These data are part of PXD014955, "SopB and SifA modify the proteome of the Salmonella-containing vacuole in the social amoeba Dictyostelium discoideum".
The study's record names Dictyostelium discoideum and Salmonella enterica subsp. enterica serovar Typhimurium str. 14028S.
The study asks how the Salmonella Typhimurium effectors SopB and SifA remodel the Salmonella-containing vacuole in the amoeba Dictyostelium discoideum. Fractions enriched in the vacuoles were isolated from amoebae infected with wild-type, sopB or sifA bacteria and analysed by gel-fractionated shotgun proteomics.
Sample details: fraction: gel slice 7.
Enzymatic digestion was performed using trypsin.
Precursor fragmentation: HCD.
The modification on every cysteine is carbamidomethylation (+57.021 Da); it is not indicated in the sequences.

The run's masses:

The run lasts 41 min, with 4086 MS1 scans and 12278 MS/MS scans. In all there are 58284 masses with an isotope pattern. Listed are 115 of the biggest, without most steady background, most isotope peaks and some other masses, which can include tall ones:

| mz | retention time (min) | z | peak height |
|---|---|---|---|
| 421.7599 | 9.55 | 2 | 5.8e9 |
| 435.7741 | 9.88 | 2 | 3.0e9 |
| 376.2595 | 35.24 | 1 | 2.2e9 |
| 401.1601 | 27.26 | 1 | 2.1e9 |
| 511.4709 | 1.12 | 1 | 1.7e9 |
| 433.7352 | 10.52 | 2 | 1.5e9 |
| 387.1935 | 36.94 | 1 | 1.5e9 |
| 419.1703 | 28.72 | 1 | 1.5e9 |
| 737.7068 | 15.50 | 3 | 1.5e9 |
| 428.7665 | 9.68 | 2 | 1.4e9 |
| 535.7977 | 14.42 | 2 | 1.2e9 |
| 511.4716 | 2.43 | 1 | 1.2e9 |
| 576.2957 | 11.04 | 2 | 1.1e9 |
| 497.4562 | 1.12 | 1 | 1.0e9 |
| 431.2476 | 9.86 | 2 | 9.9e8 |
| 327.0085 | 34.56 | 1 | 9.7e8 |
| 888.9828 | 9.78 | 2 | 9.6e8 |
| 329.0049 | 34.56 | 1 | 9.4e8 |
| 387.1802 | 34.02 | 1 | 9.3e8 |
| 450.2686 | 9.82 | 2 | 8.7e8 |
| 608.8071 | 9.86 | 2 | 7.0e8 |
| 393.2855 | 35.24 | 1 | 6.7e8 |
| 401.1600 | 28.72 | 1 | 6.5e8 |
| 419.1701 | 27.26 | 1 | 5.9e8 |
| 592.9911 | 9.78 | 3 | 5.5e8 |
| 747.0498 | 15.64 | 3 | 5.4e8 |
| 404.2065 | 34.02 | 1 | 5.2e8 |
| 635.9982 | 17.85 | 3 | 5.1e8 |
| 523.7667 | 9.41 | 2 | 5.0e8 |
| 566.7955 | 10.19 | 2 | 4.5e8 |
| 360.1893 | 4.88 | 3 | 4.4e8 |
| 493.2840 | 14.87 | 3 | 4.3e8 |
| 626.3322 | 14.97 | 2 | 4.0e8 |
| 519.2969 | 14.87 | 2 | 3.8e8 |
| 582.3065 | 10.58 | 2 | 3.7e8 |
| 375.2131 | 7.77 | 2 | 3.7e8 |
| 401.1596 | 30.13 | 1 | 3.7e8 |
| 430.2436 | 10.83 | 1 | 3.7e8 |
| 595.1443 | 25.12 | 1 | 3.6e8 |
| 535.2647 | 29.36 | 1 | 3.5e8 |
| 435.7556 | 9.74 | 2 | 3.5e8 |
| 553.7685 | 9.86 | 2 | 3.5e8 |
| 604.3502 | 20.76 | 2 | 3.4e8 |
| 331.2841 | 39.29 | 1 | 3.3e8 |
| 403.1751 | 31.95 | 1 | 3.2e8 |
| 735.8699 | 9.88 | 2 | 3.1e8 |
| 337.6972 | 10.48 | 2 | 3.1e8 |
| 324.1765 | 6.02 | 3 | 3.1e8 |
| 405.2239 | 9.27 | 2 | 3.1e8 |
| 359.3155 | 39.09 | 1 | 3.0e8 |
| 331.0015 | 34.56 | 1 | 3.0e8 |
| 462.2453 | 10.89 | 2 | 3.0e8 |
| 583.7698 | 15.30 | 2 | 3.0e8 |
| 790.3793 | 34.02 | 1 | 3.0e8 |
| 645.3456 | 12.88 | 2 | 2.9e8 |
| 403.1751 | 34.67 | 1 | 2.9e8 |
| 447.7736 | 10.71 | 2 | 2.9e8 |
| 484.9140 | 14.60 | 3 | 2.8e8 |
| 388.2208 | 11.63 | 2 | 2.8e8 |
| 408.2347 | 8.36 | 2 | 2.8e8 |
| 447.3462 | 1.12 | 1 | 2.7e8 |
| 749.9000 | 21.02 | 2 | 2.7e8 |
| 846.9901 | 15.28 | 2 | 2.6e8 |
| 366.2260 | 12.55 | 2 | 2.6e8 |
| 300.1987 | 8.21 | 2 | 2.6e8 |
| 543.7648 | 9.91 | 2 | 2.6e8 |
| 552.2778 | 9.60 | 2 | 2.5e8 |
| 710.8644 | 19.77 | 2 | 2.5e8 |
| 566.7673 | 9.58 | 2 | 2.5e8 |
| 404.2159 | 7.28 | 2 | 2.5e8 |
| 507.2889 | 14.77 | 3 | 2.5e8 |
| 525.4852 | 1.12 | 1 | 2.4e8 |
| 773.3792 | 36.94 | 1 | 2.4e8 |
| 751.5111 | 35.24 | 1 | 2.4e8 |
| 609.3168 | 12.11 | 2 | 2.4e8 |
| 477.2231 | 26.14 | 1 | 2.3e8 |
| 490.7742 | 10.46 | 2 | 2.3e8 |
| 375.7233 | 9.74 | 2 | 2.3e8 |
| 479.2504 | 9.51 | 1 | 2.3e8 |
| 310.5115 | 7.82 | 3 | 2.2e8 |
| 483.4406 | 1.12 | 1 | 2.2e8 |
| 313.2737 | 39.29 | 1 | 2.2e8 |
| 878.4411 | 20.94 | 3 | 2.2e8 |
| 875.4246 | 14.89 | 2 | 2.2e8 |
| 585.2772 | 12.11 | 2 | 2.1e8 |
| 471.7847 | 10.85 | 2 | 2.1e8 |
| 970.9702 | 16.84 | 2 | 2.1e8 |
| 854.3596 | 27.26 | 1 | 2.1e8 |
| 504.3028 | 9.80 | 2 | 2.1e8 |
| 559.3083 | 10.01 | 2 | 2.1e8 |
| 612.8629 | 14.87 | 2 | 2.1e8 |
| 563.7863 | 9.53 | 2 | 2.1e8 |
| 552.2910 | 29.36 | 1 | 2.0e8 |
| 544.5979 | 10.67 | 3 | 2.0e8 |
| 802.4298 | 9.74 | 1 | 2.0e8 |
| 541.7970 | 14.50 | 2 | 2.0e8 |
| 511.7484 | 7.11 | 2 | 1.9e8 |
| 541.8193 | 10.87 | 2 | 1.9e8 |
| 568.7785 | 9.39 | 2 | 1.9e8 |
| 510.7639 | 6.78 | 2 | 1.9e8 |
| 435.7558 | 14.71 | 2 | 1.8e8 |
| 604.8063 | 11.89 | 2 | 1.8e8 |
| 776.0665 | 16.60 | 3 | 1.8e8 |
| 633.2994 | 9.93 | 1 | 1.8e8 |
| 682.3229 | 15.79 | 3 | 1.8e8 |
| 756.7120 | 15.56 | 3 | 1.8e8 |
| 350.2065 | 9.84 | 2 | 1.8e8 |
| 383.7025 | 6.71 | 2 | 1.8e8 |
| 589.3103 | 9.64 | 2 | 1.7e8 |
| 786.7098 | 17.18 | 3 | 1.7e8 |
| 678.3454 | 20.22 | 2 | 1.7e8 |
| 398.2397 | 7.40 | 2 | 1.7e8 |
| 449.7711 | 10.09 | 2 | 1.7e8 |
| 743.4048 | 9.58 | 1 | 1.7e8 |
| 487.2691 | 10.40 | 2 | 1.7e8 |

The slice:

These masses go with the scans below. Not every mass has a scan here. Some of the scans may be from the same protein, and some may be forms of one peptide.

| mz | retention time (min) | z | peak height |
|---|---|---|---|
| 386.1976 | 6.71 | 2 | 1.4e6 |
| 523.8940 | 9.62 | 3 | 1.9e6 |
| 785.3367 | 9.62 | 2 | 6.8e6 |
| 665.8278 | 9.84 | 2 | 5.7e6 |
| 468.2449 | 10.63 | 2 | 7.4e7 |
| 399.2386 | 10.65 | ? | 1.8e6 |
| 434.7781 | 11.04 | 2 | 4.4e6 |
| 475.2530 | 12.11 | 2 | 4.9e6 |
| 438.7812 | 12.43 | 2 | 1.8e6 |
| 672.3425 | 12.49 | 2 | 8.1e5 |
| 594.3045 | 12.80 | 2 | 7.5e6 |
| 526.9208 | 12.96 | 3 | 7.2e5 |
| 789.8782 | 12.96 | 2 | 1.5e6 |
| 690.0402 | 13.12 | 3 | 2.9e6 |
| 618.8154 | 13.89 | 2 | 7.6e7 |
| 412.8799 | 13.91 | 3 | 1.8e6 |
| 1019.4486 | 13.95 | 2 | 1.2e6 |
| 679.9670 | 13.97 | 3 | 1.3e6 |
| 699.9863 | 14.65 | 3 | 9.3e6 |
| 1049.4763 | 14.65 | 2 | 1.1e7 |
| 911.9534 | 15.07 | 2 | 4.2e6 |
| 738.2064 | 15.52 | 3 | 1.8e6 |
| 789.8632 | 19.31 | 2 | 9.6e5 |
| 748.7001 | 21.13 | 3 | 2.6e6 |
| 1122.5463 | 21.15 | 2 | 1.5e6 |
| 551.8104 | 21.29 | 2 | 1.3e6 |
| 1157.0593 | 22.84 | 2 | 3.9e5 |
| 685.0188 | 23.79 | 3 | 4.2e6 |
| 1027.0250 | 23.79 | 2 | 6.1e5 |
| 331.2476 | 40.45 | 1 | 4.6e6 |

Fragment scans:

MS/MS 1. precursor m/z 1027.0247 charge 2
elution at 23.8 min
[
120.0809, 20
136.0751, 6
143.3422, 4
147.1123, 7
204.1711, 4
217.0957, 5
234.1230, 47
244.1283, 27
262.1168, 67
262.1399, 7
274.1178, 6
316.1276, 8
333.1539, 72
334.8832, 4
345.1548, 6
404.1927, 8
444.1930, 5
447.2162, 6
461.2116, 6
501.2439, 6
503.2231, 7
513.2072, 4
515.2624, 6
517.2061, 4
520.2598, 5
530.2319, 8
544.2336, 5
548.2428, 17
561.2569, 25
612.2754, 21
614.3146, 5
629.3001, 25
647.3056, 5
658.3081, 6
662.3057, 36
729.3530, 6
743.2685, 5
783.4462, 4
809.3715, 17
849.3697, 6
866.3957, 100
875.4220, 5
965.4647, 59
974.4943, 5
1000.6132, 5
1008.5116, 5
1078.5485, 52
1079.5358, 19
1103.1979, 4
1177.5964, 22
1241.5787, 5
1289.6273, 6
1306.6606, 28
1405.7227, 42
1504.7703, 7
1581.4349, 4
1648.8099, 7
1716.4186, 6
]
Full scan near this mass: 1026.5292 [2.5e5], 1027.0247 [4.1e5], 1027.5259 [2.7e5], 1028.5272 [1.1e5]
Annotation:
147.1123,y1+
262.1399,y2+
447.2162,y4+
561.2569,y5+
662.3057,y6+
809.3715,y7+
866.3957,y8+
965.4647,y9+
1078.5485,y10+
1306.6606,y12+
1405.7227,y13+
262.1168,b2+
333.1539,b3+
404.1927,b4+
461.2116,b5+
548.2428,b6+
647.3056,b7+
875.4220,b9+
974.4943,b10+
244.1283,y2-H2O+
544.2336,y5-NH3+
849.3697,y8-NH3+
1289.6273,y12-NH3+
316.1276,b3-NH3+
530.2319,b6-H2O+
629.3001,b7-H2O+
729.3530,b8-NH3+
234.1230,a2+
120.0809,immonium F
Peptide call: NFAAGSVVEVLVGFTNNADK at M+1 [almost certain, 99%]
From: Translocon-associated protein subunit alpha (ssr1, Q54R45)

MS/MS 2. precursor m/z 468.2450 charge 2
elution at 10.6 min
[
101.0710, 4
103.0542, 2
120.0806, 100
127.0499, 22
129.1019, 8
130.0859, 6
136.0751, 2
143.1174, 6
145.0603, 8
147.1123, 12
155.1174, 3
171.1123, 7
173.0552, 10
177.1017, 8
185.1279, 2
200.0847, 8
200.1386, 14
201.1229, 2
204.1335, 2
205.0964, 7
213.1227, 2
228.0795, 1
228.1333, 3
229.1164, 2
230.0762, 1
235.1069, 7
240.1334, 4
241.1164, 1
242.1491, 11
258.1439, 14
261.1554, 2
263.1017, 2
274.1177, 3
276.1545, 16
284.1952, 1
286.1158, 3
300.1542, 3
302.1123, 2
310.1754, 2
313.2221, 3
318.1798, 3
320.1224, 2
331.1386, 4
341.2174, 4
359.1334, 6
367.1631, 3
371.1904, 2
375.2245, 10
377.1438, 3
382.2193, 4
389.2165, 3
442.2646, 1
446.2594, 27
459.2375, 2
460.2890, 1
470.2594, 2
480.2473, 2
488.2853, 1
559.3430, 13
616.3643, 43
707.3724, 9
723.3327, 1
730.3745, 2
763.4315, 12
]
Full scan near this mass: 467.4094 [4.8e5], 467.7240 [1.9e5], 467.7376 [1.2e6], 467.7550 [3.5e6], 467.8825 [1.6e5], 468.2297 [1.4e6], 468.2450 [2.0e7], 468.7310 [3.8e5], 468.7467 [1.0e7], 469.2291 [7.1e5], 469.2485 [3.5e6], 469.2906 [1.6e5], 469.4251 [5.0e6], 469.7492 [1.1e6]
Annotation:
147.1123,y1+
276.1545,y2+
375.2245,y3+
446.2594,y4+
559.3430,y5+
616.3643,y6+
763.4315,y7+
382.2193,y7++
173.0552,b2+
320.1224,b3+
377.1438,b4+
129.1019,y1-H2O+
130.0859,y1-NH3+
258.1439,y2-H2O+
302.1123,b3-H2O+
359.1334,b4-H2O+
145.0603,a2+
459.2375,precursor-H2O++
143.1174,int GI-CO
171.1123,int GI
177.1017,int FG-CO
185.1279,int IA
201.1229,int VE-CO
205.0964,int FG
229.1164,int VE
235.1069,int DF-CO
242.1491,int GIA
263.1017,int DF
284.1952,int IAV
300.1542,int AVE
318.1798,int FGI
341.2174,int GIAV
389.2165,int FGIA
120.0806,immonium F
Peptide call: GDFGIAVEK [almost certain, 99%]
From: Translocon-associated protein subunit alpha (ssr1, Q54R45)

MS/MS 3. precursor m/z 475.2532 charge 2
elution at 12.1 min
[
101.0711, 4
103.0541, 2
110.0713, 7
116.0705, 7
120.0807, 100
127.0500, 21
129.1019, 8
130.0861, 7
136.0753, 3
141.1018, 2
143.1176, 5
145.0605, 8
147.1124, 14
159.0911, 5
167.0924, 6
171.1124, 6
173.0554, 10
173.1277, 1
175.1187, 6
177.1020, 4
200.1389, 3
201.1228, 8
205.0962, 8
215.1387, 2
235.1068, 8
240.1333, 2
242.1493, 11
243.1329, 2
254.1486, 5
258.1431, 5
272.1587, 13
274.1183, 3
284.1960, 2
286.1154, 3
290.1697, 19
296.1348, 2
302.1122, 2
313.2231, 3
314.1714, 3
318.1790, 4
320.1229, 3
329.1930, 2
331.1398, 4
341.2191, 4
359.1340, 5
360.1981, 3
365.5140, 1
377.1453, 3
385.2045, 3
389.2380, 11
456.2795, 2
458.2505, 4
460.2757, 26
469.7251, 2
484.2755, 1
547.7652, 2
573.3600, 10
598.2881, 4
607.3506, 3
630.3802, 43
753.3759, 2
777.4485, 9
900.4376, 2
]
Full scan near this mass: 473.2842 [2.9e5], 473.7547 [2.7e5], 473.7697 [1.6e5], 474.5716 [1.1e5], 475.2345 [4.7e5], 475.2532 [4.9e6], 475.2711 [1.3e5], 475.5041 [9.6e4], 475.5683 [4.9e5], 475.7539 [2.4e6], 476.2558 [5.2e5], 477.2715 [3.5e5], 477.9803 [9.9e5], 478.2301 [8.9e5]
Against scan 2, the neutral mass is about 14.02 Da heavier. Recurring here: that scan's b2+, b3+, b4+ and y1+. Moved by the same mass: scan 2's y2+ to 290.1697, y3+ to 389.2380, y4+ to 460.2757, y5+ to 573.3600, y6+ to 630.3802.
Annotation:
147.1124,y1+
290.1697,y2+
389.2380,y3+
460.2757,y4+
573.3600,y5+
630.3802,y6+
777.4485,y7+
173.0554,b2+
320.1229,b3+
377.1453,b4+
129.1019,y1-H2O+
130.0861,y1-NH3+
272.1587,y2-H2O+
302.1122,b3-H2O+
359.1340,b4-H2O+
145.0605,a2+
143.1176,int GI-CO
171.1124,int GI
177.1020,int FG-CO
205.0962,int FG
215.1387,int VE[Methyl]-CO
242.1493,int GIA
243.1329,int VE[Methyl]
284.1960,int IAV
314.1714,int AVE[Methyl]
318.1790,int FGI
341.2191,int GIAV
120.0807,immonium F
Peptide call: GDFGIAVE[Methyl]K [highly likely, 90%]
From: Translocon-associated protein subunit alpha (ssr1, Q54R45)

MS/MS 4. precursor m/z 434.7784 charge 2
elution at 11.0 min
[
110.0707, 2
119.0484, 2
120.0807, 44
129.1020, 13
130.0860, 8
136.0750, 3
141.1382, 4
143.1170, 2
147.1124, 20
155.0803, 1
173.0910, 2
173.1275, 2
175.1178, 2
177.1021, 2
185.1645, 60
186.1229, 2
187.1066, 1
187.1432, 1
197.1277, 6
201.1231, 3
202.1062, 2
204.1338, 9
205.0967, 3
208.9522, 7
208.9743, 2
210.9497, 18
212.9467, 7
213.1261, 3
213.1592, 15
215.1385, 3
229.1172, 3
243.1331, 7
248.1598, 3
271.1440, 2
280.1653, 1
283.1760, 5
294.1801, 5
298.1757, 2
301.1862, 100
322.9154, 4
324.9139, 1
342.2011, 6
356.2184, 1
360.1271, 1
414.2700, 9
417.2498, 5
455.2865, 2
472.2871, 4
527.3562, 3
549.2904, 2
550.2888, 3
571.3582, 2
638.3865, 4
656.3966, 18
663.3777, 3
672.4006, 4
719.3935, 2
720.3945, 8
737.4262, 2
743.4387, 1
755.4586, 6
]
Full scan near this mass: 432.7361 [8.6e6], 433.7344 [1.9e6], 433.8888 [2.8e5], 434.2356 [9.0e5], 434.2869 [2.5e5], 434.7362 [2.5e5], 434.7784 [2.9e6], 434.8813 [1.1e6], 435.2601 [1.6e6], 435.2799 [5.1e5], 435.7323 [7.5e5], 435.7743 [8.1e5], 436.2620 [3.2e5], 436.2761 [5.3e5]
Annotation:
147.1124,y1+
204.1338,y2+
301.1862,y3+
414.2700,y4+
527.3562,y5+
755.4586,y7+
243.1331,b2+
342.2011,b3+
455.2865,b4+
129.1020,y1-H2O+
130.0860,y1-NH3+
186.1229,y2-H2O+
187.1066,y2-NH3+
283.1760,y3-H2O+
215.1385,a2+
Peptide call: IEVILPGK [almost certain, 99%]
From: MFS transporter (F0D14_03100, A0A3R0CE99, Salmonella enterica)

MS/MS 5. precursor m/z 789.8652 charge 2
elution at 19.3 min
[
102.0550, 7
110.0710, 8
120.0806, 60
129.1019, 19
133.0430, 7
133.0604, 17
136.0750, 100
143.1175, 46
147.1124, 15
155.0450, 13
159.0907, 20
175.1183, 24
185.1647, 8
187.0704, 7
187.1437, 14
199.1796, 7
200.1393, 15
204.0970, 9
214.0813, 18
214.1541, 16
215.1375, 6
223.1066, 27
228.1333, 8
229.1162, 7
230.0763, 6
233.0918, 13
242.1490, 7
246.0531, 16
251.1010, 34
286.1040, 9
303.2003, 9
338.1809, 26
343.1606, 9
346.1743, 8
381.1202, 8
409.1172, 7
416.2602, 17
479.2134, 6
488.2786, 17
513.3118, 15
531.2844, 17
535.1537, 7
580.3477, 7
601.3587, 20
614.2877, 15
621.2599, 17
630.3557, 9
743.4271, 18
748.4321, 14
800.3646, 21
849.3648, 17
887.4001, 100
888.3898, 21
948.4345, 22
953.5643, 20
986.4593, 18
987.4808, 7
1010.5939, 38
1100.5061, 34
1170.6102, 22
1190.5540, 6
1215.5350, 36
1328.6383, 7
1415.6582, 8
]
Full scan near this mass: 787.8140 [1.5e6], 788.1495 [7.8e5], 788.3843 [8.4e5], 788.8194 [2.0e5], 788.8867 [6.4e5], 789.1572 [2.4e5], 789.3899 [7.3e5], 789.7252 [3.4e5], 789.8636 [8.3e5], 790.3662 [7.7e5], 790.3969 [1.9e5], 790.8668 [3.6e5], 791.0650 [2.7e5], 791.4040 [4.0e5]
Annotation:
175.1183,y1+
338.1809,y2+
614.2877,y4+
800.3646,y5+
887.4001,y6+
986.4593,y7+
1100.5061,y8+
1215.5350,y9+
1328.6383,y10+
1415.6582,y11+
251.1010,b2+
479.2134,b4+
233.0918,b2-H2O+
346.1743,b3-H2O+
223.1066,a2+
229.1162,int LD
230.0763,int DN
343.1606,int LDN
102.0550,immonium E
120.0806,immonium F
136.0750,immonium Y
159.0907,immonium W
Peptide call: YSLDNVSWFEYR [almost certain, 99%]
From: Discoidin-1 subunit A (dscA-1, P02886)

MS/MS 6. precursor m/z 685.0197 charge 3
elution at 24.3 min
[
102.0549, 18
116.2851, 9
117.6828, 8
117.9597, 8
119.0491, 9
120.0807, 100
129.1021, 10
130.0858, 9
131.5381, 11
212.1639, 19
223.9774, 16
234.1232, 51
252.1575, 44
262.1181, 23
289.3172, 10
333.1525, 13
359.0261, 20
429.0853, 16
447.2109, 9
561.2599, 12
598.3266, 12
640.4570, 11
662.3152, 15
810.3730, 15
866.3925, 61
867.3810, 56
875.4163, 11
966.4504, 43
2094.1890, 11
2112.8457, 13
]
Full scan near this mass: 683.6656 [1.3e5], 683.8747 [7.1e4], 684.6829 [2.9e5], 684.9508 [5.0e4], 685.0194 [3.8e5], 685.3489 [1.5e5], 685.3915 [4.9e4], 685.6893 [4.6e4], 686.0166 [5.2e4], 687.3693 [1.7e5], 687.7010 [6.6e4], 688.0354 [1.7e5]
Annotation:
447.2109,y4+
561.2599,y5+
662.3152,y6+
866.3925,y8+
262.1181,b2+
333.1525,b3+
875.4163,b9+
129.1021,y1-H2O+
130.0858,y1-NH3+
234.1232,a2+
102.0549,immonium E
120.0807,immonium F
Peptide call: NFAAGSVVEVLVGFTNNADK at M+1 [highly likely, 90%]
From: Translocon-associated protein subunit alpha (ssr1, Q54R45)

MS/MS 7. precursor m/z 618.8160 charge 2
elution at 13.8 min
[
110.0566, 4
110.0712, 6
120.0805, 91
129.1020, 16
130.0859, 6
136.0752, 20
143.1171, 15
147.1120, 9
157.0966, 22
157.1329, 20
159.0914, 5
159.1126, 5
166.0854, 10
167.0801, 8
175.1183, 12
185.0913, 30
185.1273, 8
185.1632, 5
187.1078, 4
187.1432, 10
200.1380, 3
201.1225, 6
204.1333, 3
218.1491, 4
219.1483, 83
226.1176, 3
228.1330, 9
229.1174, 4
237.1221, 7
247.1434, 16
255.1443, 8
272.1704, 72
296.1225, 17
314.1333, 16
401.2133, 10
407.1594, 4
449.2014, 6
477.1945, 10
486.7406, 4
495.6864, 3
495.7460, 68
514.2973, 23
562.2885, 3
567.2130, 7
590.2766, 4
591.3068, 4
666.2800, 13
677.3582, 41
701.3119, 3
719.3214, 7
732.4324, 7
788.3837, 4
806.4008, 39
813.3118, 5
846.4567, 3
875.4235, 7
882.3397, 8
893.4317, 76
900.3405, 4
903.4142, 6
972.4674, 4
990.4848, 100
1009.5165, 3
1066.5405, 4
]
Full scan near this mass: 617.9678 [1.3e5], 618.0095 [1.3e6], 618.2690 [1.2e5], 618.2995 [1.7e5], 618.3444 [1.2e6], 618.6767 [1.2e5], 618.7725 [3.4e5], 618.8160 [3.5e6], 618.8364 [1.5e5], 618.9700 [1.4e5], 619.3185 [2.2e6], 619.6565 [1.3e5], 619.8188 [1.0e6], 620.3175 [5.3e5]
Annotation:
175.1183,y1+
272.1704,y2+
401.2133,y3+
514.2973,y4+
677.3582,y5+
806.4008,y6+
893.4317,y7+
990.4848,y8+
495.7460,y8++
247.1434,b2+
255.1443,y2-NH3+
788.3837,y6-H2O+
875.4235,y7-H2O+
972.4674,y8-H2O+
486.7406,y8-H2O++
219.1483,a2+
157.0966,int PS-CO
167.0801,int PS-H2O
185.0913,int PS
296.1225,int PSE-H2O
314.1333,int PSE
477.1945,int PSEY
590.2766,int PSEYL
719.3214,int PSEYLE
120.0805,immonium F
136.0752,immonium Y
Peptide call: FVPSEYLEPR [almost certain, 99%]
From: Translocon-associated protein subunit alpha (ssr1, Q54R45)

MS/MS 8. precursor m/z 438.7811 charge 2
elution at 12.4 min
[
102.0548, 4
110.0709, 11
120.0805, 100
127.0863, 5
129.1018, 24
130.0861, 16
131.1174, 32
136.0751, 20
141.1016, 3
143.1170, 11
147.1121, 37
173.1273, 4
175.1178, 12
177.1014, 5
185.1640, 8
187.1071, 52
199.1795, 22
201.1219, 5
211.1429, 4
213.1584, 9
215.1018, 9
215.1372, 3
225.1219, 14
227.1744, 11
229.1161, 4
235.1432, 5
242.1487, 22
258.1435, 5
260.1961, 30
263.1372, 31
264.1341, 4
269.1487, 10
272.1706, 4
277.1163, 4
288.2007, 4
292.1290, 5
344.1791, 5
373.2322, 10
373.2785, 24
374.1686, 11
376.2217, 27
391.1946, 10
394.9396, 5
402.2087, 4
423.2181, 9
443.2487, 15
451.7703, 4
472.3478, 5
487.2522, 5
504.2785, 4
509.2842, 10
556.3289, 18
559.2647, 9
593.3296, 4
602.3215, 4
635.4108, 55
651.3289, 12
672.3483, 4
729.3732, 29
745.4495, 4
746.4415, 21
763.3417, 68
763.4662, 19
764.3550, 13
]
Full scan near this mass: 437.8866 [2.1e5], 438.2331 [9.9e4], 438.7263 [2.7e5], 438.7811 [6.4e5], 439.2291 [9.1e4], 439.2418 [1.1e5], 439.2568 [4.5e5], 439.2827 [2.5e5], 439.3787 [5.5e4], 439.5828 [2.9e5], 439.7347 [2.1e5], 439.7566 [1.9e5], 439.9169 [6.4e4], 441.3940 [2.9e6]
Annotation:
147.1121,y1+
260.1961,y2+
373.2785,y3+
472.3478,y4+
635.4108,y5+
763.4662,y6+
242.1487,b2+
504.2785,b4+
129.1018,y1-H2O+
130.0861,y1-NH3+
746.4415,y6-NH3+
225.1219,b2-NH3+
487.2522,b4-NH3+
376.2217,int YVL
391.1946,int QYV
136.0751,immonium Y
Peptide call: IQYVLLK [about even, 50%]; or LQYVIIK [about even, 50%]
These differ only by I and L, which have the same mass.
From: D-galactose/methyl-galactoside binding periplasmic protein MglB (mglB, P23905, Salmonella typhimurium)

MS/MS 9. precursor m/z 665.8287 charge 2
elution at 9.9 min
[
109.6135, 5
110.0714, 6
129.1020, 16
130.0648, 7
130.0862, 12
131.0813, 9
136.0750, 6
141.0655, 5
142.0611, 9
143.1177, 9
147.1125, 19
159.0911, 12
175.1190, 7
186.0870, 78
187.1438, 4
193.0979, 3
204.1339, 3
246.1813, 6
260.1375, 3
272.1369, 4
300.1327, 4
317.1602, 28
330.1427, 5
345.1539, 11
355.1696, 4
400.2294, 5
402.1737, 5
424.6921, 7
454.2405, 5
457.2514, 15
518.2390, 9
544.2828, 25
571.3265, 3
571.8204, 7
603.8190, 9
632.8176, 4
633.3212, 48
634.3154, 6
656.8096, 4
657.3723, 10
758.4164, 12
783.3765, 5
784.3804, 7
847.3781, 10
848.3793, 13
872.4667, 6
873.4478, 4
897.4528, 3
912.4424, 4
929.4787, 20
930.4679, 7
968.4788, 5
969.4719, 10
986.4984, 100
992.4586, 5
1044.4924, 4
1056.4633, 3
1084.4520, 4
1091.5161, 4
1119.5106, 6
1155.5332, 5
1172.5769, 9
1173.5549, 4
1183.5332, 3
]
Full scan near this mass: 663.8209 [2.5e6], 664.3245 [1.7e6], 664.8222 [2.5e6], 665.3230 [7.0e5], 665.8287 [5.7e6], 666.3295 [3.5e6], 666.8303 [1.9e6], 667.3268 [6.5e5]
Annotation: none made
Peptide call: unassigned

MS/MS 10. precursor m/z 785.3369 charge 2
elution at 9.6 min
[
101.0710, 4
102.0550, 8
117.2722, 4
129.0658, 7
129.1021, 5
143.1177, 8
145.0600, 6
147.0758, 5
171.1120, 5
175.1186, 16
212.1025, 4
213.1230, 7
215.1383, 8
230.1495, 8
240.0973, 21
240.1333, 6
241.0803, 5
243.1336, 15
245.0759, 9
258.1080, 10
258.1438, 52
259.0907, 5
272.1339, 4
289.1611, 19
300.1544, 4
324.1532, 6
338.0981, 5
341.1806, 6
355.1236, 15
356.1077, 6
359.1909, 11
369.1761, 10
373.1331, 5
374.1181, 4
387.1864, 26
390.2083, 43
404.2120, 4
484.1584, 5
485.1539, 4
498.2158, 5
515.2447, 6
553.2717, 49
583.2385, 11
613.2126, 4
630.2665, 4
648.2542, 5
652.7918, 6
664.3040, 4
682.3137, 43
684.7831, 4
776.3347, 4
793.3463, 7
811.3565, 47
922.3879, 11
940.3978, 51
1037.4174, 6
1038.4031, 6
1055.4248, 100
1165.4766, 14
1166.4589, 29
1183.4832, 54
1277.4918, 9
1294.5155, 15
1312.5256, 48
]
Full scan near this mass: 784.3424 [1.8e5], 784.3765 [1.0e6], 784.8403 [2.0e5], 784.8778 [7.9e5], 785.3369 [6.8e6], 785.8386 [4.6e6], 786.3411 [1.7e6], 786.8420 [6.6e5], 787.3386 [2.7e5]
Annotation:
175.1186,y1+
289.1611,y2+
390.2083,y3+
553.2717,y4+
682.3137,y5+
811.3565,y6+
940.3978,y7+
1055.4248,y8+
1183.4832,y9+
1312.5256,y10+
145.0600,b2+
258.1438,b3+
387.1864,b4+
515.2447,b5+
630.2665,b6+
272.1339,y2-NH3+
664.3040,y5-H2O+
793.3463,y6-H2O+
922.3879,y7-H2O+
1037.4174,y8-H2O+
1038.4031,y8-NH3+
1165.4766,y9-H2O+
1166.4589,y9-NH3+
583.2385,y9-H2O++
1294.5155,y10-H2O+
648.2542,y10-NH3++
240.1333,b3-H2O+
369.1761,b4-H2O+
498.2158,b5-NH3+
230.1495,a3+
359.1909,a4+
776.3347,precursor-H2O++
143.1177,int GI-CO
171.1120,int GI
215.1383,int IE-CO
240.0973,int EQ-H2O
241.0803,int EE-H2O
243.1336,int IE
245.0759,int DE
258.1080,int EQ
259.0907,int EE
300.1544,int GIE
355.1236,int EQD-H2O
356.1077,int DEE-H2O
373.1331,int EQD
374.1181,int DEE
101.0710,immonium Q
102.0550,immonium E
Peptide call: SGIEQDEEEYTNR [almost certain, 99%]
From: Probable syntaxin-7B (syn7B, Q54X86)

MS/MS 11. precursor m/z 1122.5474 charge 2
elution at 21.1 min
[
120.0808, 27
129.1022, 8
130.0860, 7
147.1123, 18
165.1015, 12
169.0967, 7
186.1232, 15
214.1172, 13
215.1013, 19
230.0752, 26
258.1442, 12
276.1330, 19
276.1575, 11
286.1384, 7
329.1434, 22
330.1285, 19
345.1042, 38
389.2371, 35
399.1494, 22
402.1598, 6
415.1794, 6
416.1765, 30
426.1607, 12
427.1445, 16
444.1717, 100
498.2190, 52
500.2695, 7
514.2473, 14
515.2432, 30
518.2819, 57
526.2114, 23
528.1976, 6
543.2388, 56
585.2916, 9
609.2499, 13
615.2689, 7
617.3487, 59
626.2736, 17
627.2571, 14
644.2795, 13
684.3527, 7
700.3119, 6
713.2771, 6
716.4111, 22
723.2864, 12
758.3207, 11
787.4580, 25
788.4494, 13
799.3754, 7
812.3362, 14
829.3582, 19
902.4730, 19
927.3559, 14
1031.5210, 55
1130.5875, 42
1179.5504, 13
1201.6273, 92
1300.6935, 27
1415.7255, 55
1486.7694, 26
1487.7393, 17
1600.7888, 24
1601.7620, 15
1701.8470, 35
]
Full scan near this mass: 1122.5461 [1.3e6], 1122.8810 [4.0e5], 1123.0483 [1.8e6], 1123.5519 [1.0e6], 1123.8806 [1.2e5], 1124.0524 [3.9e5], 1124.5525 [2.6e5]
Annotation:
147.1123,y1+
276.1575,y2+
389.2371,y3+
518.2819,y4+
617.3487,y5+
716.4111,y6+
787.4580,y7+
902.4730,y8+
1031.5210,y9+
1130.5875,y10+
1201.6273,y11+
1300.6935,y12+
1415.7255,y13+
1486.7694,y14+
1600.7888,y15+
1701.8470,y16+
215.1013,b2+
330.1285,b3+
444.1717,b4+
543.2388,b5+
644.2795,b6+
758.3207,b7+
829.3582,b8+
129.1022,y1-H2O+
130.0860,y1-NH3+
258.1442,y2-H2O+
500.2695,y4-H2O+
426.1607,b4-H2O+
427.1445,b4-NH3+
526.2114,b5-NH3+
626.2736,b6-H2O+
627.2571,b6-NH3+
812.3362,b8-NH3+
927.3559,b9-NH3+
416.1765,a4+
515.2432,a5+
186.1232,int NV-CO
214.1172,int NV
230.0752,int DN
286.1384,int ADV
329.1434,int DNV
345.1042,int DDN
402.1598,int TNAD
415.1794,int AVED
Peptide call: VDDNVTNADVAVEDAVVELEK [almost certain, 99%]
From: Probable syntaxin-7B (syn7B, Q54X86)

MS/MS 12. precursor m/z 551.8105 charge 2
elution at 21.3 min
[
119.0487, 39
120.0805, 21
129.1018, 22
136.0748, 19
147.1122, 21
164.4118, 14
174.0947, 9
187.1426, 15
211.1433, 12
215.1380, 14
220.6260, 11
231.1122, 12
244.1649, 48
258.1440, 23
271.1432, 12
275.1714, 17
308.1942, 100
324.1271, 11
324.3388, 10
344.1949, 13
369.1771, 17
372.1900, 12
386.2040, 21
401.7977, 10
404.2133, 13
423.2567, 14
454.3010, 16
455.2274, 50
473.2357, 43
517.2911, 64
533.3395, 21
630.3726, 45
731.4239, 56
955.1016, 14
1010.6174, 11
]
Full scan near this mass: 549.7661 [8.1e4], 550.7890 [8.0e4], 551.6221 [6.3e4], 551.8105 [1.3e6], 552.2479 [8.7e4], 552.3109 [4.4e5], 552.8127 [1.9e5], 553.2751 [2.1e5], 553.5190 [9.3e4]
Annotation:
147.1122,y1+
275.1714,y2+
404.2133,y3+
517.2911,y4+
630.3726,y5+
731.4239,y6+
372.1900,b3+
473.2357,b4+
129.1018,y1-H2O+
258.1440,y2-NH3+
386.2040,y3-H2O+
455.2274,b4-H2O+
231.1122,a2+
344.1949,a3+
187.1426,int IT-CO
215.1380,int IT
120.0805,immonium F
Peptide call: [Gln->pyro-Glu]-QFITILEQK [almost certain, 99%]
From: Small glutamine-rich tetratricopeptide repeat-containing protein (sgt, Q54VG4)

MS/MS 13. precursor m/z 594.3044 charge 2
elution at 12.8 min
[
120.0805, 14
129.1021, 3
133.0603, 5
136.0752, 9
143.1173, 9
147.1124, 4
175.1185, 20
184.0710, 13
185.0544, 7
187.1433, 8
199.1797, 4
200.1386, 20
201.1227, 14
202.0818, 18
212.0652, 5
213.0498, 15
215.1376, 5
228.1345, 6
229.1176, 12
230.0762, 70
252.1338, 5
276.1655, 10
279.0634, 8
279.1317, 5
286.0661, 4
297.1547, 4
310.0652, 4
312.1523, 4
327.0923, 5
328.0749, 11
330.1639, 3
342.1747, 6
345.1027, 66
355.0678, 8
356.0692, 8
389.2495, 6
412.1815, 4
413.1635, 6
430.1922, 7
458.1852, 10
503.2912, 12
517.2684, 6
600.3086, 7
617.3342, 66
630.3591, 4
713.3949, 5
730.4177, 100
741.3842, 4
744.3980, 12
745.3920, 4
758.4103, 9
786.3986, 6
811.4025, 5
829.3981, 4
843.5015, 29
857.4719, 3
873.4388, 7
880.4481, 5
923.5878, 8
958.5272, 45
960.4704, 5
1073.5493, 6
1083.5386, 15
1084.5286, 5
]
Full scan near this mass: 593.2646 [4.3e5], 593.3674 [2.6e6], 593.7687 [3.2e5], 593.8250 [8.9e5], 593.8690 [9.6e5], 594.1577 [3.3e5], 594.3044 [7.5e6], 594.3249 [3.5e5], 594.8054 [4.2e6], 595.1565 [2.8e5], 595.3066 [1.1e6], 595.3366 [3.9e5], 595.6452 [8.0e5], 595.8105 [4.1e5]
Annotation:
175.1185,y1+
276.1655,y2+
389.2495,y3+
503.2912,y4+
617.3342,y5+
730.4177,y6+
843.5015,y7+
958.5272,y8+
1073.5493,y9+
230.0762,b2+
345.1027,b3+
458.1852,b4+
600.3086,y5-NH3+
713.3949,y6-NH3+
212.0652,b2-H2O+
213.0498,b2-NH3+
327.0923,b3-H2O+
328.0749,b3-NH3+
202.0818,a2+
430.1922,a4+
187.1433,int LT-CO
200.1386,int IN-CO
201.1227,int DI-CO
215.1376,int LT
228.1345,int IN
229.1176,int DI
342.1747,int INN
Peptide call: NDDIINNLTR [almost certain, 99%]
From: Probable syntaxin-7B (syn7B, Q54X86)

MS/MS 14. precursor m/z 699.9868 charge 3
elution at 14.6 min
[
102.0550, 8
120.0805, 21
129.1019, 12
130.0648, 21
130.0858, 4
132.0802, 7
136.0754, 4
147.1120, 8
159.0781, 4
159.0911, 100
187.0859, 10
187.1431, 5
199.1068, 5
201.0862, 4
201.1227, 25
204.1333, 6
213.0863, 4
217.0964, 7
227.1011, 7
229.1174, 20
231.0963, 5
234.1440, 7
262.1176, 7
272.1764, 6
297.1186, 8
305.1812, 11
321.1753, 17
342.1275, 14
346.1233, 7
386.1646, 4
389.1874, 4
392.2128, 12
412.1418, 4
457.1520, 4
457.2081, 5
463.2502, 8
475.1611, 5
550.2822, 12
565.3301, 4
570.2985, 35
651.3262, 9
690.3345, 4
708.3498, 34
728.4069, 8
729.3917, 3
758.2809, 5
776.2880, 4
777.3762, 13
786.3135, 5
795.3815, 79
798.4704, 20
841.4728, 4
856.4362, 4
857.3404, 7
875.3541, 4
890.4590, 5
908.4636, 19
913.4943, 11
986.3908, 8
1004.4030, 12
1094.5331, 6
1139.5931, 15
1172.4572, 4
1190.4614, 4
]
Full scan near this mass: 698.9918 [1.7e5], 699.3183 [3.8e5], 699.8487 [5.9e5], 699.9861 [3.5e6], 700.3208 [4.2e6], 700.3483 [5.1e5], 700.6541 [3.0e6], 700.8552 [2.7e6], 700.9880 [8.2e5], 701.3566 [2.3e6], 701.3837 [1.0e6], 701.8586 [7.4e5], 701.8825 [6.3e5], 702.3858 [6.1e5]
Annotation:
147.1120,y1+
234.1440,y2+
321.1753,y3+
392.2128,y4+
463.2502,y5+
550.2822,y6+
651.3262,y7+
708.3498,y8+
795.3815,y9+
908.4636,y10+
1094.5331,y11+
229.1174,b2+
875.3541,b8+
1004.4030,b9+
129.1019,y1-H2O+
130.0858,y1-NH3+
690.3345,y8-H2O+
777.3762,y9-H2O+
389.1874,y9-H2O++
890.4590,y10-H2O+
786.3135,b7-H2O+
986.3908,b9-H2O+
201.1227,a2+
201.0862,int AE
213.0863,int ET-H2O
231.0963,int ET
346.1233,int TED
102.0550,immonium E
159.0911,immonium W
Peptide call: VETEDETAEWLSGTSAASSK [almost certain, 99%]
From: Translocon-associated protein subunit alpha (ssr1, Q54R45)

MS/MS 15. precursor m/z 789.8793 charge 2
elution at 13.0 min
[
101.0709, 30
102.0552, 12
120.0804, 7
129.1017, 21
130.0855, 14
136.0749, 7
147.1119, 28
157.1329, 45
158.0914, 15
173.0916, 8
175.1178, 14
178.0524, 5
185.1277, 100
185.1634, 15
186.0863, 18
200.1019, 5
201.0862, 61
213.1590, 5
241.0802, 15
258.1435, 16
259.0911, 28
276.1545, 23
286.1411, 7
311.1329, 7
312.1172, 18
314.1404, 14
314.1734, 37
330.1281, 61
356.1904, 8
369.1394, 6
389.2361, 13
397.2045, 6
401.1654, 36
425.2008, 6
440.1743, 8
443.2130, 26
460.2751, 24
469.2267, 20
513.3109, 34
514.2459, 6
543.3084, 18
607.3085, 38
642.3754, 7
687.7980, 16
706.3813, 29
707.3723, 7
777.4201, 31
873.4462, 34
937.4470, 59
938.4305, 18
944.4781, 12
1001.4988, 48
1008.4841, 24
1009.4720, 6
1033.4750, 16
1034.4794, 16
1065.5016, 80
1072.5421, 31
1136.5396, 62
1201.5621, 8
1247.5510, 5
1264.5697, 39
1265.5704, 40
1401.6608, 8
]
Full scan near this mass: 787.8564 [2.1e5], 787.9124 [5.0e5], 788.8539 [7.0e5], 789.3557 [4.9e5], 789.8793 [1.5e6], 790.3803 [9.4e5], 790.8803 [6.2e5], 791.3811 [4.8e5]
Annotation:
147.1119,y1+
276.1545,y2+
389.2361,y3+
460.2751,y4+
607.3085,y5+
706.3813,y6+
777.4201,y7+
937.4470,y8+
469.2267,y8++
1008.4841,y9+
1065.5016,y10+
1136.5396,y11+
1265.5704,y12+
185.1277,b2+
314.1734,b3+
443.2130,b4+
514.2459,b5+
129.1017,y1-H2O+
130.0855,y1-NH3+
258.1435,y2-H2O+
543.3084,y5-CH4SO+
642.3754,y6-CH4SO+
873.4462,y8-CH4SO+
944.4781,y9-CH4SO+
1001.4988,y10-CH4SO+
1072.5421,y11-CH4SO+
1401.6608,y14-CH4SO+
425.2008,b4-H2O+
157.1329,a2+
173.0916,int AE-CO
200.1019,int AGA
201.0862,int AE
241.0802,int EE-H2O
259.0911,int EE
312.1172,int AEE-H2O
330.1281,int AEE
401.1654,int AEEA
102.0552,immonium E
Peptide call: IAEEAGACAVM[Oxidation]ALEK [almost certain, 99%]
From: Probable pyridoxal 5'-phosphate synthase subunit pdx1 (pdx1, Q54J47)

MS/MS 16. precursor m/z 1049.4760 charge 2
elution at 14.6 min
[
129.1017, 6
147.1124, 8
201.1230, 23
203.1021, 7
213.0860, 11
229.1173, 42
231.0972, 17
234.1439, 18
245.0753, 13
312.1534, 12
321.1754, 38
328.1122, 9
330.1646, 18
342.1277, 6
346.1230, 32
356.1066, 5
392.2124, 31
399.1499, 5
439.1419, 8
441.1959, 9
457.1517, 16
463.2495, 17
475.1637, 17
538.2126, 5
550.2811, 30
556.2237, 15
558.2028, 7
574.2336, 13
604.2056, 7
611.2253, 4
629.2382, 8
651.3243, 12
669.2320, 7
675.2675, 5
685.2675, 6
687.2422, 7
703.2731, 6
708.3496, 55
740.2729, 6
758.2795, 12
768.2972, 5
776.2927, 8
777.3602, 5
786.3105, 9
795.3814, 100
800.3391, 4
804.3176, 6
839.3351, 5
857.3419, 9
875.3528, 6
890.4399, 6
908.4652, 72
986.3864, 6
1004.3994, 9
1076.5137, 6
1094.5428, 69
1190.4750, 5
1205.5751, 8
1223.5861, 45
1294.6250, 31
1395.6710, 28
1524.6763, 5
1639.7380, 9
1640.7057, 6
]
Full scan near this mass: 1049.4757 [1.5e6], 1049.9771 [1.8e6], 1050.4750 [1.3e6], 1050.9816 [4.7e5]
The same neutral mass as scan 14, at another charge and at about the same time. Recurring here: scan 14's y4+, y5+, y6+, y7+, y8+, y9+, y10+ and y11+.
Annotation:
147.1124,y1+
234.1439,y2+
321.1754,y3+
392.2124,y4+
463.2495,y5+
550.2811,y6+
651.3243,y7+
708.3496,y8+
795.3814,y9+
908.4652,y10+
1094.5428,y11+
1223.5861,y12+
1294.6250,y13+
1395.6710,y14+
1639.7380,y16+
229.1173,b2+
330.1646,b3+
574.2336,b5+
703.2731,b6+
804.3176,b7+
875.3528,b8+
1004.3994,b9+
1190.4750,b10+
129.1017,y1-H2O+
1205.5751,y12-H2O+
312.1534,b3-H2O+
441.1959,b4-H2O+
556.2237,b5-H2O+
685.2675,b6-H2O+
786.3105,b7-H2O+
857.3419,b8-H2O+
986.3864,b9-H2O+
201.1230,a2+
203.1021,int ET-CO
213.0860,int ET-H2O
231.0972,int ET
245.0753,int ED
328.1122,int TED-H2O
346.1230,int TED
475.1637,int ETED
Peptide call: VETEDETAEWLSGTSAASSK [almost certain, 99%]
From: Translocon-associated protein subunit alpha (ssr1, Q54R45)

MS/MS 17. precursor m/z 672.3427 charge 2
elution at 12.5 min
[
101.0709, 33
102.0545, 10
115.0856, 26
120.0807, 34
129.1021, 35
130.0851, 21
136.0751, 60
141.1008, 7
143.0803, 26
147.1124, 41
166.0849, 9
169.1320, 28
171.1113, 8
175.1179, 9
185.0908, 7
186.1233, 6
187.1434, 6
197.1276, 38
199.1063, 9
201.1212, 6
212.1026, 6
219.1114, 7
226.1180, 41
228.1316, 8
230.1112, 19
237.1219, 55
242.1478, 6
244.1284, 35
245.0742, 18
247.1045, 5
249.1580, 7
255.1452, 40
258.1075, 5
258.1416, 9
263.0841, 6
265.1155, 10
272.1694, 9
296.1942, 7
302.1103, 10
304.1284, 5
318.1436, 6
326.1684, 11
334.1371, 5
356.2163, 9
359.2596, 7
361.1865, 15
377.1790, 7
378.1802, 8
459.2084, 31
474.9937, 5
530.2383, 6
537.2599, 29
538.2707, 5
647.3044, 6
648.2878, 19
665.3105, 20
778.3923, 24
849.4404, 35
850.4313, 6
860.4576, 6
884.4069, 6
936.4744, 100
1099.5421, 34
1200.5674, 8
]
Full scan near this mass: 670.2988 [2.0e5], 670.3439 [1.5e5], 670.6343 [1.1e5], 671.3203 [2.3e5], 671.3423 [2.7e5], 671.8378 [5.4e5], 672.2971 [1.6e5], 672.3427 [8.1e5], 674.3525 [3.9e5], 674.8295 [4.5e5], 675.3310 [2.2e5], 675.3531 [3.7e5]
Annotation:
147.1124,y1+
537.2599,y4+
665.3105,y5+
778.3923,y6+
849.4404,y7+
936.4744,y8+
1099.5421,y9+
1200.5674,y10+
143.0803,b2+
244.1284,b3+
129.1021,y1-H2O+
130.0851,y1-NH3+
258.1416,y2-H2O+
647.3044,y5-H2O+
648.2878,y5-NH3+
226.1180,b3-H2O+
115.0856,a2+
237.1219,int TY-CO
242.1478,int LQ
247.1045,int TY-H2O
265.1155,int TY
101.0709,immonium Q
102.0545,immonium E
120.0807,immonium F
136.0751,immonium Y
Peptide call: AATYSALQNFEK at M+1 [highly likely, 90%]
From: Small glutamine-rich tetratricopeptide repeat-containing protein (sgt, Q54VG4)

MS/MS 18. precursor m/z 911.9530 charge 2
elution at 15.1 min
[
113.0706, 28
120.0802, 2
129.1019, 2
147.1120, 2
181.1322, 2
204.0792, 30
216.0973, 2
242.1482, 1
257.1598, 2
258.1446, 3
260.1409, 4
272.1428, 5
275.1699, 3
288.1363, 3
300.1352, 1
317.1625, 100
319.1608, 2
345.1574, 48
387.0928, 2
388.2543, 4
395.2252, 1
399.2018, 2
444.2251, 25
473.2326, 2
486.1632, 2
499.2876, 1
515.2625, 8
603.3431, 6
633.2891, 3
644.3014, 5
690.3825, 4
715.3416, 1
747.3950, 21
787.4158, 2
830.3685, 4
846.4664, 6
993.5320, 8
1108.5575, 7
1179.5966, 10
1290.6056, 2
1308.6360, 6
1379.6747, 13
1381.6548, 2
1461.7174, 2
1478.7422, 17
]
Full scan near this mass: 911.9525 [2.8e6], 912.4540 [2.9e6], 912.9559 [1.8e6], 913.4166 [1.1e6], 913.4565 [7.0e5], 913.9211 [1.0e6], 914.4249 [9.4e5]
Annotation: none made
Peptide call: no peptide assigned

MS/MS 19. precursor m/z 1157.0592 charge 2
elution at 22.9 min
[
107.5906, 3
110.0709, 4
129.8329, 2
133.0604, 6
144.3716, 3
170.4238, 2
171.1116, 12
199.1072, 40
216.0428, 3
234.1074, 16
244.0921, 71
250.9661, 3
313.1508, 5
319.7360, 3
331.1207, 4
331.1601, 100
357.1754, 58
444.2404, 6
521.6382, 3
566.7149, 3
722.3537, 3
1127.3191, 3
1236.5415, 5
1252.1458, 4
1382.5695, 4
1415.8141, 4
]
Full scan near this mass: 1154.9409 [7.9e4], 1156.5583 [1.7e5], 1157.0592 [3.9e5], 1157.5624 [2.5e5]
Annotation: none made
Peptide call: not identified

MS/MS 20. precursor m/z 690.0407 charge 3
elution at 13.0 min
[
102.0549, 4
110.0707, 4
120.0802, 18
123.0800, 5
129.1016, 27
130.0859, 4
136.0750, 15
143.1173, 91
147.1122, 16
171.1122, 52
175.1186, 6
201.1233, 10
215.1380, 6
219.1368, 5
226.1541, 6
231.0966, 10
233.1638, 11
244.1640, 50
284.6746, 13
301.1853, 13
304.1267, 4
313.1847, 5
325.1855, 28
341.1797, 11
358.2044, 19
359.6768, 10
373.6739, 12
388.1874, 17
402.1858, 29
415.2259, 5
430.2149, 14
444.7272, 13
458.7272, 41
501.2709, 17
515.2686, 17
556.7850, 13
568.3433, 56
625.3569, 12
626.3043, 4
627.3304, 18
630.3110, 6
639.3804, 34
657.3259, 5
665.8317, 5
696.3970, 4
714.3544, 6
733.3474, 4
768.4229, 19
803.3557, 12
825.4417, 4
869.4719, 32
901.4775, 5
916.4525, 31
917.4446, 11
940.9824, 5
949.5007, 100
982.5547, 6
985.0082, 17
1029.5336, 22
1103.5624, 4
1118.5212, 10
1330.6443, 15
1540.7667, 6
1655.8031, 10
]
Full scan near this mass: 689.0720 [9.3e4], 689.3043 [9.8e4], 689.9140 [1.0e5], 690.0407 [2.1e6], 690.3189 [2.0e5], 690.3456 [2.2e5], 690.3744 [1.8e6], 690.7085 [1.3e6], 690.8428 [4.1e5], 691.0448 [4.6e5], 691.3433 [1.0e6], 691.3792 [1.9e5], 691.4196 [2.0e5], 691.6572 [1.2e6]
Annotation:
147.1122,y1+
244.1640,y2+
358.2044,y3+
568.3433,y5+
284.6746,y5++
696.3970,y6+
825.4417,y7+
325.1855,b4+
916.4525,b9+
458.7272,b9++
1029.5336,b10+
515.2686,b10++
130.0859,y1-NH3+
226.1541,y2-H2O+
341.1797,y3-NH3+
129.1016,a2+
102.0549,immonium E
110.0707,immonium H
Peptide call: GVAPEEHPVLLTEQPLNPK [almost certain, 99%]
From: Actin-18 (act18, P07828)

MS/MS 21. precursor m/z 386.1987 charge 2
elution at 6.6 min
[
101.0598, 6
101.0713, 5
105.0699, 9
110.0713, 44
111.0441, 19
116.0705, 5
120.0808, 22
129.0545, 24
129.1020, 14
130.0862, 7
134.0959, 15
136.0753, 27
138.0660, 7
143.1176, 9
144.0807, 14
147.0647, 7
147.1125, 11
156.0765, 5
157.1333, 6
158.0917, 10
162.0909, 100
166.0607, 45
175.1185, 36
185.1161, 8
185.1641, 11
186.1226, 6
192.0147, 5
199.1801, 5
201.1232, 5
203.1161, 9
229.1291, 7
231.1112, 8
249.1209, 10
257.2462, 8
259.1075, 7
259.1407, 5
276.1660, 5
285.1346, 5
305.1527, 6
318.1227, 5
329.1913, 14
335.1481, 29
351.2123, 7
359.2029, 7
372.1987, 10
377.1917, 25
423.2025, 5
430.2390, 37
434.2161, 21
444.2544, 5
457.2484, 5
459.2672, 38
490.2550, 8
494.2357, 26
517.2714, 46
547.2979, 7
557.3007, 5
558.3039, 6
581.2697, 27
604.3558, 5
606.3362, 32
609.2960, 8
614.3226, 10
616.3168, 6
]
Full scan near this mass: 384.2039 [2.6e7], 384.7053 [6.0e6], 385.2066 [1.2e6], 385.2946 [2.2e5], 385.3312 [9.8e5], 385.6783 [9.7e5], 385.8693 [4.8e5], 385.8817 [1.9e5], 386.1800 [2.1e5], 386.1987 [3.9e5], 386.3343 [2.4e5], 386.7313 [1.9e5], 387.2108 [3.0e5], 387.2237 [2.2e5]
Annotation:
175.1185,y1+
459.2672,y5+
606.3362,y6+
166.0607,b1+
158.0917,y1-NH3+
229.1291,y2-NH3+
138.0660,a1+
285.1346,a2+
377.1917,precursor-H2O++
110.0713,immonium H
120.0808,immonium F
Peptide call: [Formyl]-HFGGVAR [highly likely, 90%]
From: Probable pyridoxal 5'-phosphate synthase subunit pdx1 (pdx1, Q54J47)

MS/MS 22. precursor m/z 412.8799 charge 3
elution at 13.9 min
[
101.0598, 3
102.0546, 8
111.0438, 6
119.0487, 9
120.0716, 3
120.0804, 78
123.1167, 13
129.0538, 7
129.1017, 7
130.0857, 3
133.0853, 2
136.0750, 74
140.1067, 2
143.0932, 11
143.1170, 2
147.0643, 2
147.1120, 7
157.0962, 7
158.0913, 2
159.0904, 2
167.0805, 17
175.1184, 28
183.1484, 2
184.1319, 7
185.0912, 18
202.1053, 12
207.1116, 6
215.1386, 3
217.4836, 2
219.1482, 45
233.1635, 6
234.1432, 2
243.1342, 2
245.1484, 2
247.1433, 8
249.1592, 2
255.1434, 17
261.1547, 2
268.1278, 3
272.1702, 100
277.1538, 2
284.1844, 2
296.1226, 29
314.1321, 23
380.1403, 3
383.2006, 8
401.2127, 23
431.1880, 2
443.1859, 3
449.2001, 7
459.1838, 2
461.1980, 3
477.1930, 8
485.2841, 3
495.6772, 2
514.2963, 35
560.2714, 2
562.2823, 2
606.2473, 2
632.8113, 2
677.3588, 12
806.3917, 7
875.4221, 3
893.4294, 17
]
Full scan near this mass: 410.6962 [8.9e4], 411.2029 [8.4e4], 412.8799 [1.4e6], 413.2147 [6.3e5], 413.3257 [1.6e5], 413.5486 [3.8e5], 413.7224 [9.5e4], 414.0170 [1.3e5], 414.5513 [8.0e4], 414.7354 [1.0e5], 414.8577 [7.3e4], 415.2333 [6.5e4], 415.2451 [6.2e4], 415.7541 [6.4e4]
The same neutral mass as scan 7, in a different charge state and at about the same time. The peaks in common include scan 7's b2+, y1+, y2+, y3+, y4+, y5+ and y7+.
Annotation:
175.1184,y1+
272.1702,y2+
401.2127,y3+
514.2963,y4+
677.3588,y5+
893.4294,y7+
247.1433,b2+
560.2714,b5+
158.0913,y1-NH3+
255.1434,y2-NH3+
383.2006,y3-H2O+
875.4221,y7-H2O+
219.1482,a2+
157.0962,int PS-CO
167.0805,int PS-H2O
185.0912,int PS
215.1386,int LE-CO
243.1342,int LE
249.1592,int YL-CO
277.1538,int YL
296.1226,int PSE-H2O
314.1321,int PSE
477.1930,int PSEY
102.0546,immonium E
120.0804,immonium F
136.0750,immonium Y
Peptide call: FVPSEYLEPR [almost certain, 99%]
From: Translocon-associated protein subunit alpha (ssr1, Q54R45)

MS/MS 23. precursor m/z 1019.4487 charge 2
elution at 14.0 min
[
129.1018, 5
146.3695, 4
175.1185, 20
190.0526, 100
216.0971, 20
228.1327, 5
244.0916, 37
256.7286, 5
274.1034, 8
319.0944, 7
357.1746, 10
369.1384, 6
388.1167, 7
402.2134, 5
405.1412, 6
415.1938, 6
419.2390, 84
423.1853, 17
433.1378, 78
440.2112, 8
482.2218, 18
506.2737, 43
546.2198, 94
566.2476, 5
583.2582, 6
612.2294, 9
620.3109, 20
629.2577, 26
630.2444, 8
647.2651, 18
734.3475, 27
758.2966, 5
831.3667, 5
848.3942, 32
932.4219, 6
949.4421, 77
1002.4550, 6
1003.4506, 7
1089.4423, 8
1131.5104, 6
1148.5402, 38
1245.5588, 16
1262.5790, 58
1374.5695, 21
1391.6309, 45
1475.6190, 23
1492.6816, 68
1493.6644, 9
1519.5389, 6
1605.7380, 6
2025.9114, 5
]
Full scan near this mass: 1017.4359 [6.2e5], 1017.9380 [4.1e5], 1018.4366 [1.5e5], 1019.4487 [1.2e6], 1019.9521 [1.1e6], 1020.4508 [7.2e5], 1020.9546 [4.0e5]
Annotation:
175.1185,y1+
419.2390,y3+
506.2737,y4+
620.3109,y5+
734.3475,y6+
848.3942,y7+
949.4421,y8+
1148.5402,y10+
1262.5790,y11+
1391.6309,y12+
1492.6816,y13+
1605.7380,y14+
190.0526,b1+
319.0944,b2+
433.1378,b3+
546.2198,b4+
647.2651,b5+
1089.4423,b9+
402.2134,y3-NH3+
831.3667,y7-NH3+
932.4219,y8-NH3+
1003.4506,y9-NH3+
1131.5104,y10-NH3+
1245.5588,y11-NH3+
369.1384,b3-CH4SO+
482.2218,b4-CH4SO+
629.2577,b5-H2O+
630.2444,b5-NH3+
758.2966,b6-H2O+
405.1412,a3+
216.0971,int TN
228.1327,int NL
244.0916,int EN
357.1746,int ENL
415.1938,int NQAT
Peptide call: [Acetyl]-M[Oxidation]ENLTENQATNNNSPFR [almost certain, 99%]
From: Probable pyridoxal 5'-phosphate synthase subunit pdx1 (pdx1, Q54J47)

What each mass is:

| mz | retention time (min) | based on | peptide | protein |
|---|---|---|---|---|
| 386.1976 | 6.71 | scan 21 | [Formyl]-HFGGVAR | pdx1 |
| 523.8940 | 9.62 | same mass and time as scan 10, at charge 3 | SGIEQDEEEYTNR | syn7B |
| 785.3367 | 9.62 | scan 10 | SGIEQDEEEYTNR | syn7B |
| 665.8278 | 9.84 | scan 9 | unknown | - |
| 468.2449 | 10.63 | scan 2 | GDFGIAVEK | ssr1 |
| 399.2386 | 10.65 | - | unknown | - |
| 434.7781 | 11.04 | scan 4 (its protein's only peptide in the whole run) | IEVILPGK | MFS transporter (A0A3R0CE99) (rests on one peptide) |
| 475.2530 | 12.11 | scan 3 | GDFGIAVE[Methyl]K | ssr1 |
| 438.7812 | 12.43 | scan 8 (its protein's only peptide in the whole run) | IQYVLLK (I or L uncertain) | mglB (rests on one peptide) |
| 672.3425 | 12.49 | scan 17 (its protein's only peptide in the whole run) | AATYSALQNFEK at M+1 | sgt (rests on one peptide) |
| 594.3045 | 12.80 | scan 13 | NDDIINNLTR | syn7B |
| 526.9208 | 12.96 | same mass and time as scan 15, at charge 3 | IAEEAGACAVM[Oxidation]ALEK | pdx1 |
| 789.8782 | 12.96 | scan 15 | IAEEAGACAVM[Oxidation]ALEK | pdx1 |
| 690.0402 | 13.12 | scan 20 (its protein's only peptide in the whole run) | GVAPEEHPVLLTEQPLNPK | act18 (rests on one peptide) |
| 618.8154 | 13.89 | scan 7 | FVPSEYLEPR | ssr1 |
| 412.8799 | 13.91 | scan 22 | FVPSEYLEPR | ssr1 |
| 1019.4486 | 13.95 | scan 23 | [Acetyl]-M[Oxidation]ENLTENQATNNNSPFR | pdx1 |
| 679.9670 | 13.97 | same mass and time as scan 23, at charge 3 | [Acetyl]-M[Oxidation]ENLTENQATNNNSPFR | pdx1 |
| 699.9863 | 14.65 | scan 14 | VETEDETAEWLSGTSAASSK | ssr1 |
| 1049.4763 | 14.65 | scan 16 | VETEDETAEWLSGTSAASSK | ssr1 |
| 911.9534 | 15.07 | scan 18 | unknown | - |
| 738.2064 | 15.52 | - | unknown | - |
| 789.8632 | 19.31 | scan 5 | YSLDNVSWFEYR | dscA-1 |
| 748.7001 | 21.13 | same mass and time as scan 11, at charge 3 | VDDNVTNADVAVEDAVVELEK | syn7B |
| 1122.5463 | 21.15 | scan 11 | VDDNVTNADVAVEDAVVELEK | syn7B |
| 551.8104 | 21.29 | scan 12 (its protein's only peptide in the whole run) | [Gln->pyro-Glu]-QFITILEQK | sgt (rests on one peptide) |
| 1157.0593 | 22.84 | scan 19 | unknown | - |
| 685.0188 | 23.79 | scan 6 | NFAAGSVVEVLVGFTNNADK at M+1 | ssr1 |
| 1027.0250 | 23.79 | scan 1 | NFAAGSVVEVLVGFTNNADK at M+1 | ssr1 |
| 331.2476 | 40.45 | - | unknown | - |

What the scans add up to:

- Scans 1, 2, 3, 6, 7, 14, 16 and 22: 4 peptides of Translocon-associated protein subunit alpha (ssr1, Q54R45). These scans cover residues 52-71, 98-106, 116-125 and 205-224 of its 236 residues.
- Scans 10, 11 and 13: 3 peptides of Probable syntaxin-7B (syn7B, Q54X86). These scans cover residues 11-20, 174-186 and 226-246 of its 286 residues.
- Scans 12 and 17: 2 peptides of Small glutamine-rich tetratricopeptide repeat-containing protein (sgt, Q54VG4). These scans cover residues 105-113 and 186-197 of its 334 residues.
- Scans 15, 21 and 23: 3 peptides of Probable pyridoxal 5'-phosphate synthase subunit pdx1 (pdx1, Q54J47). These scans cover residues 1-17, 42-56 and 63-69 of its 305 residues.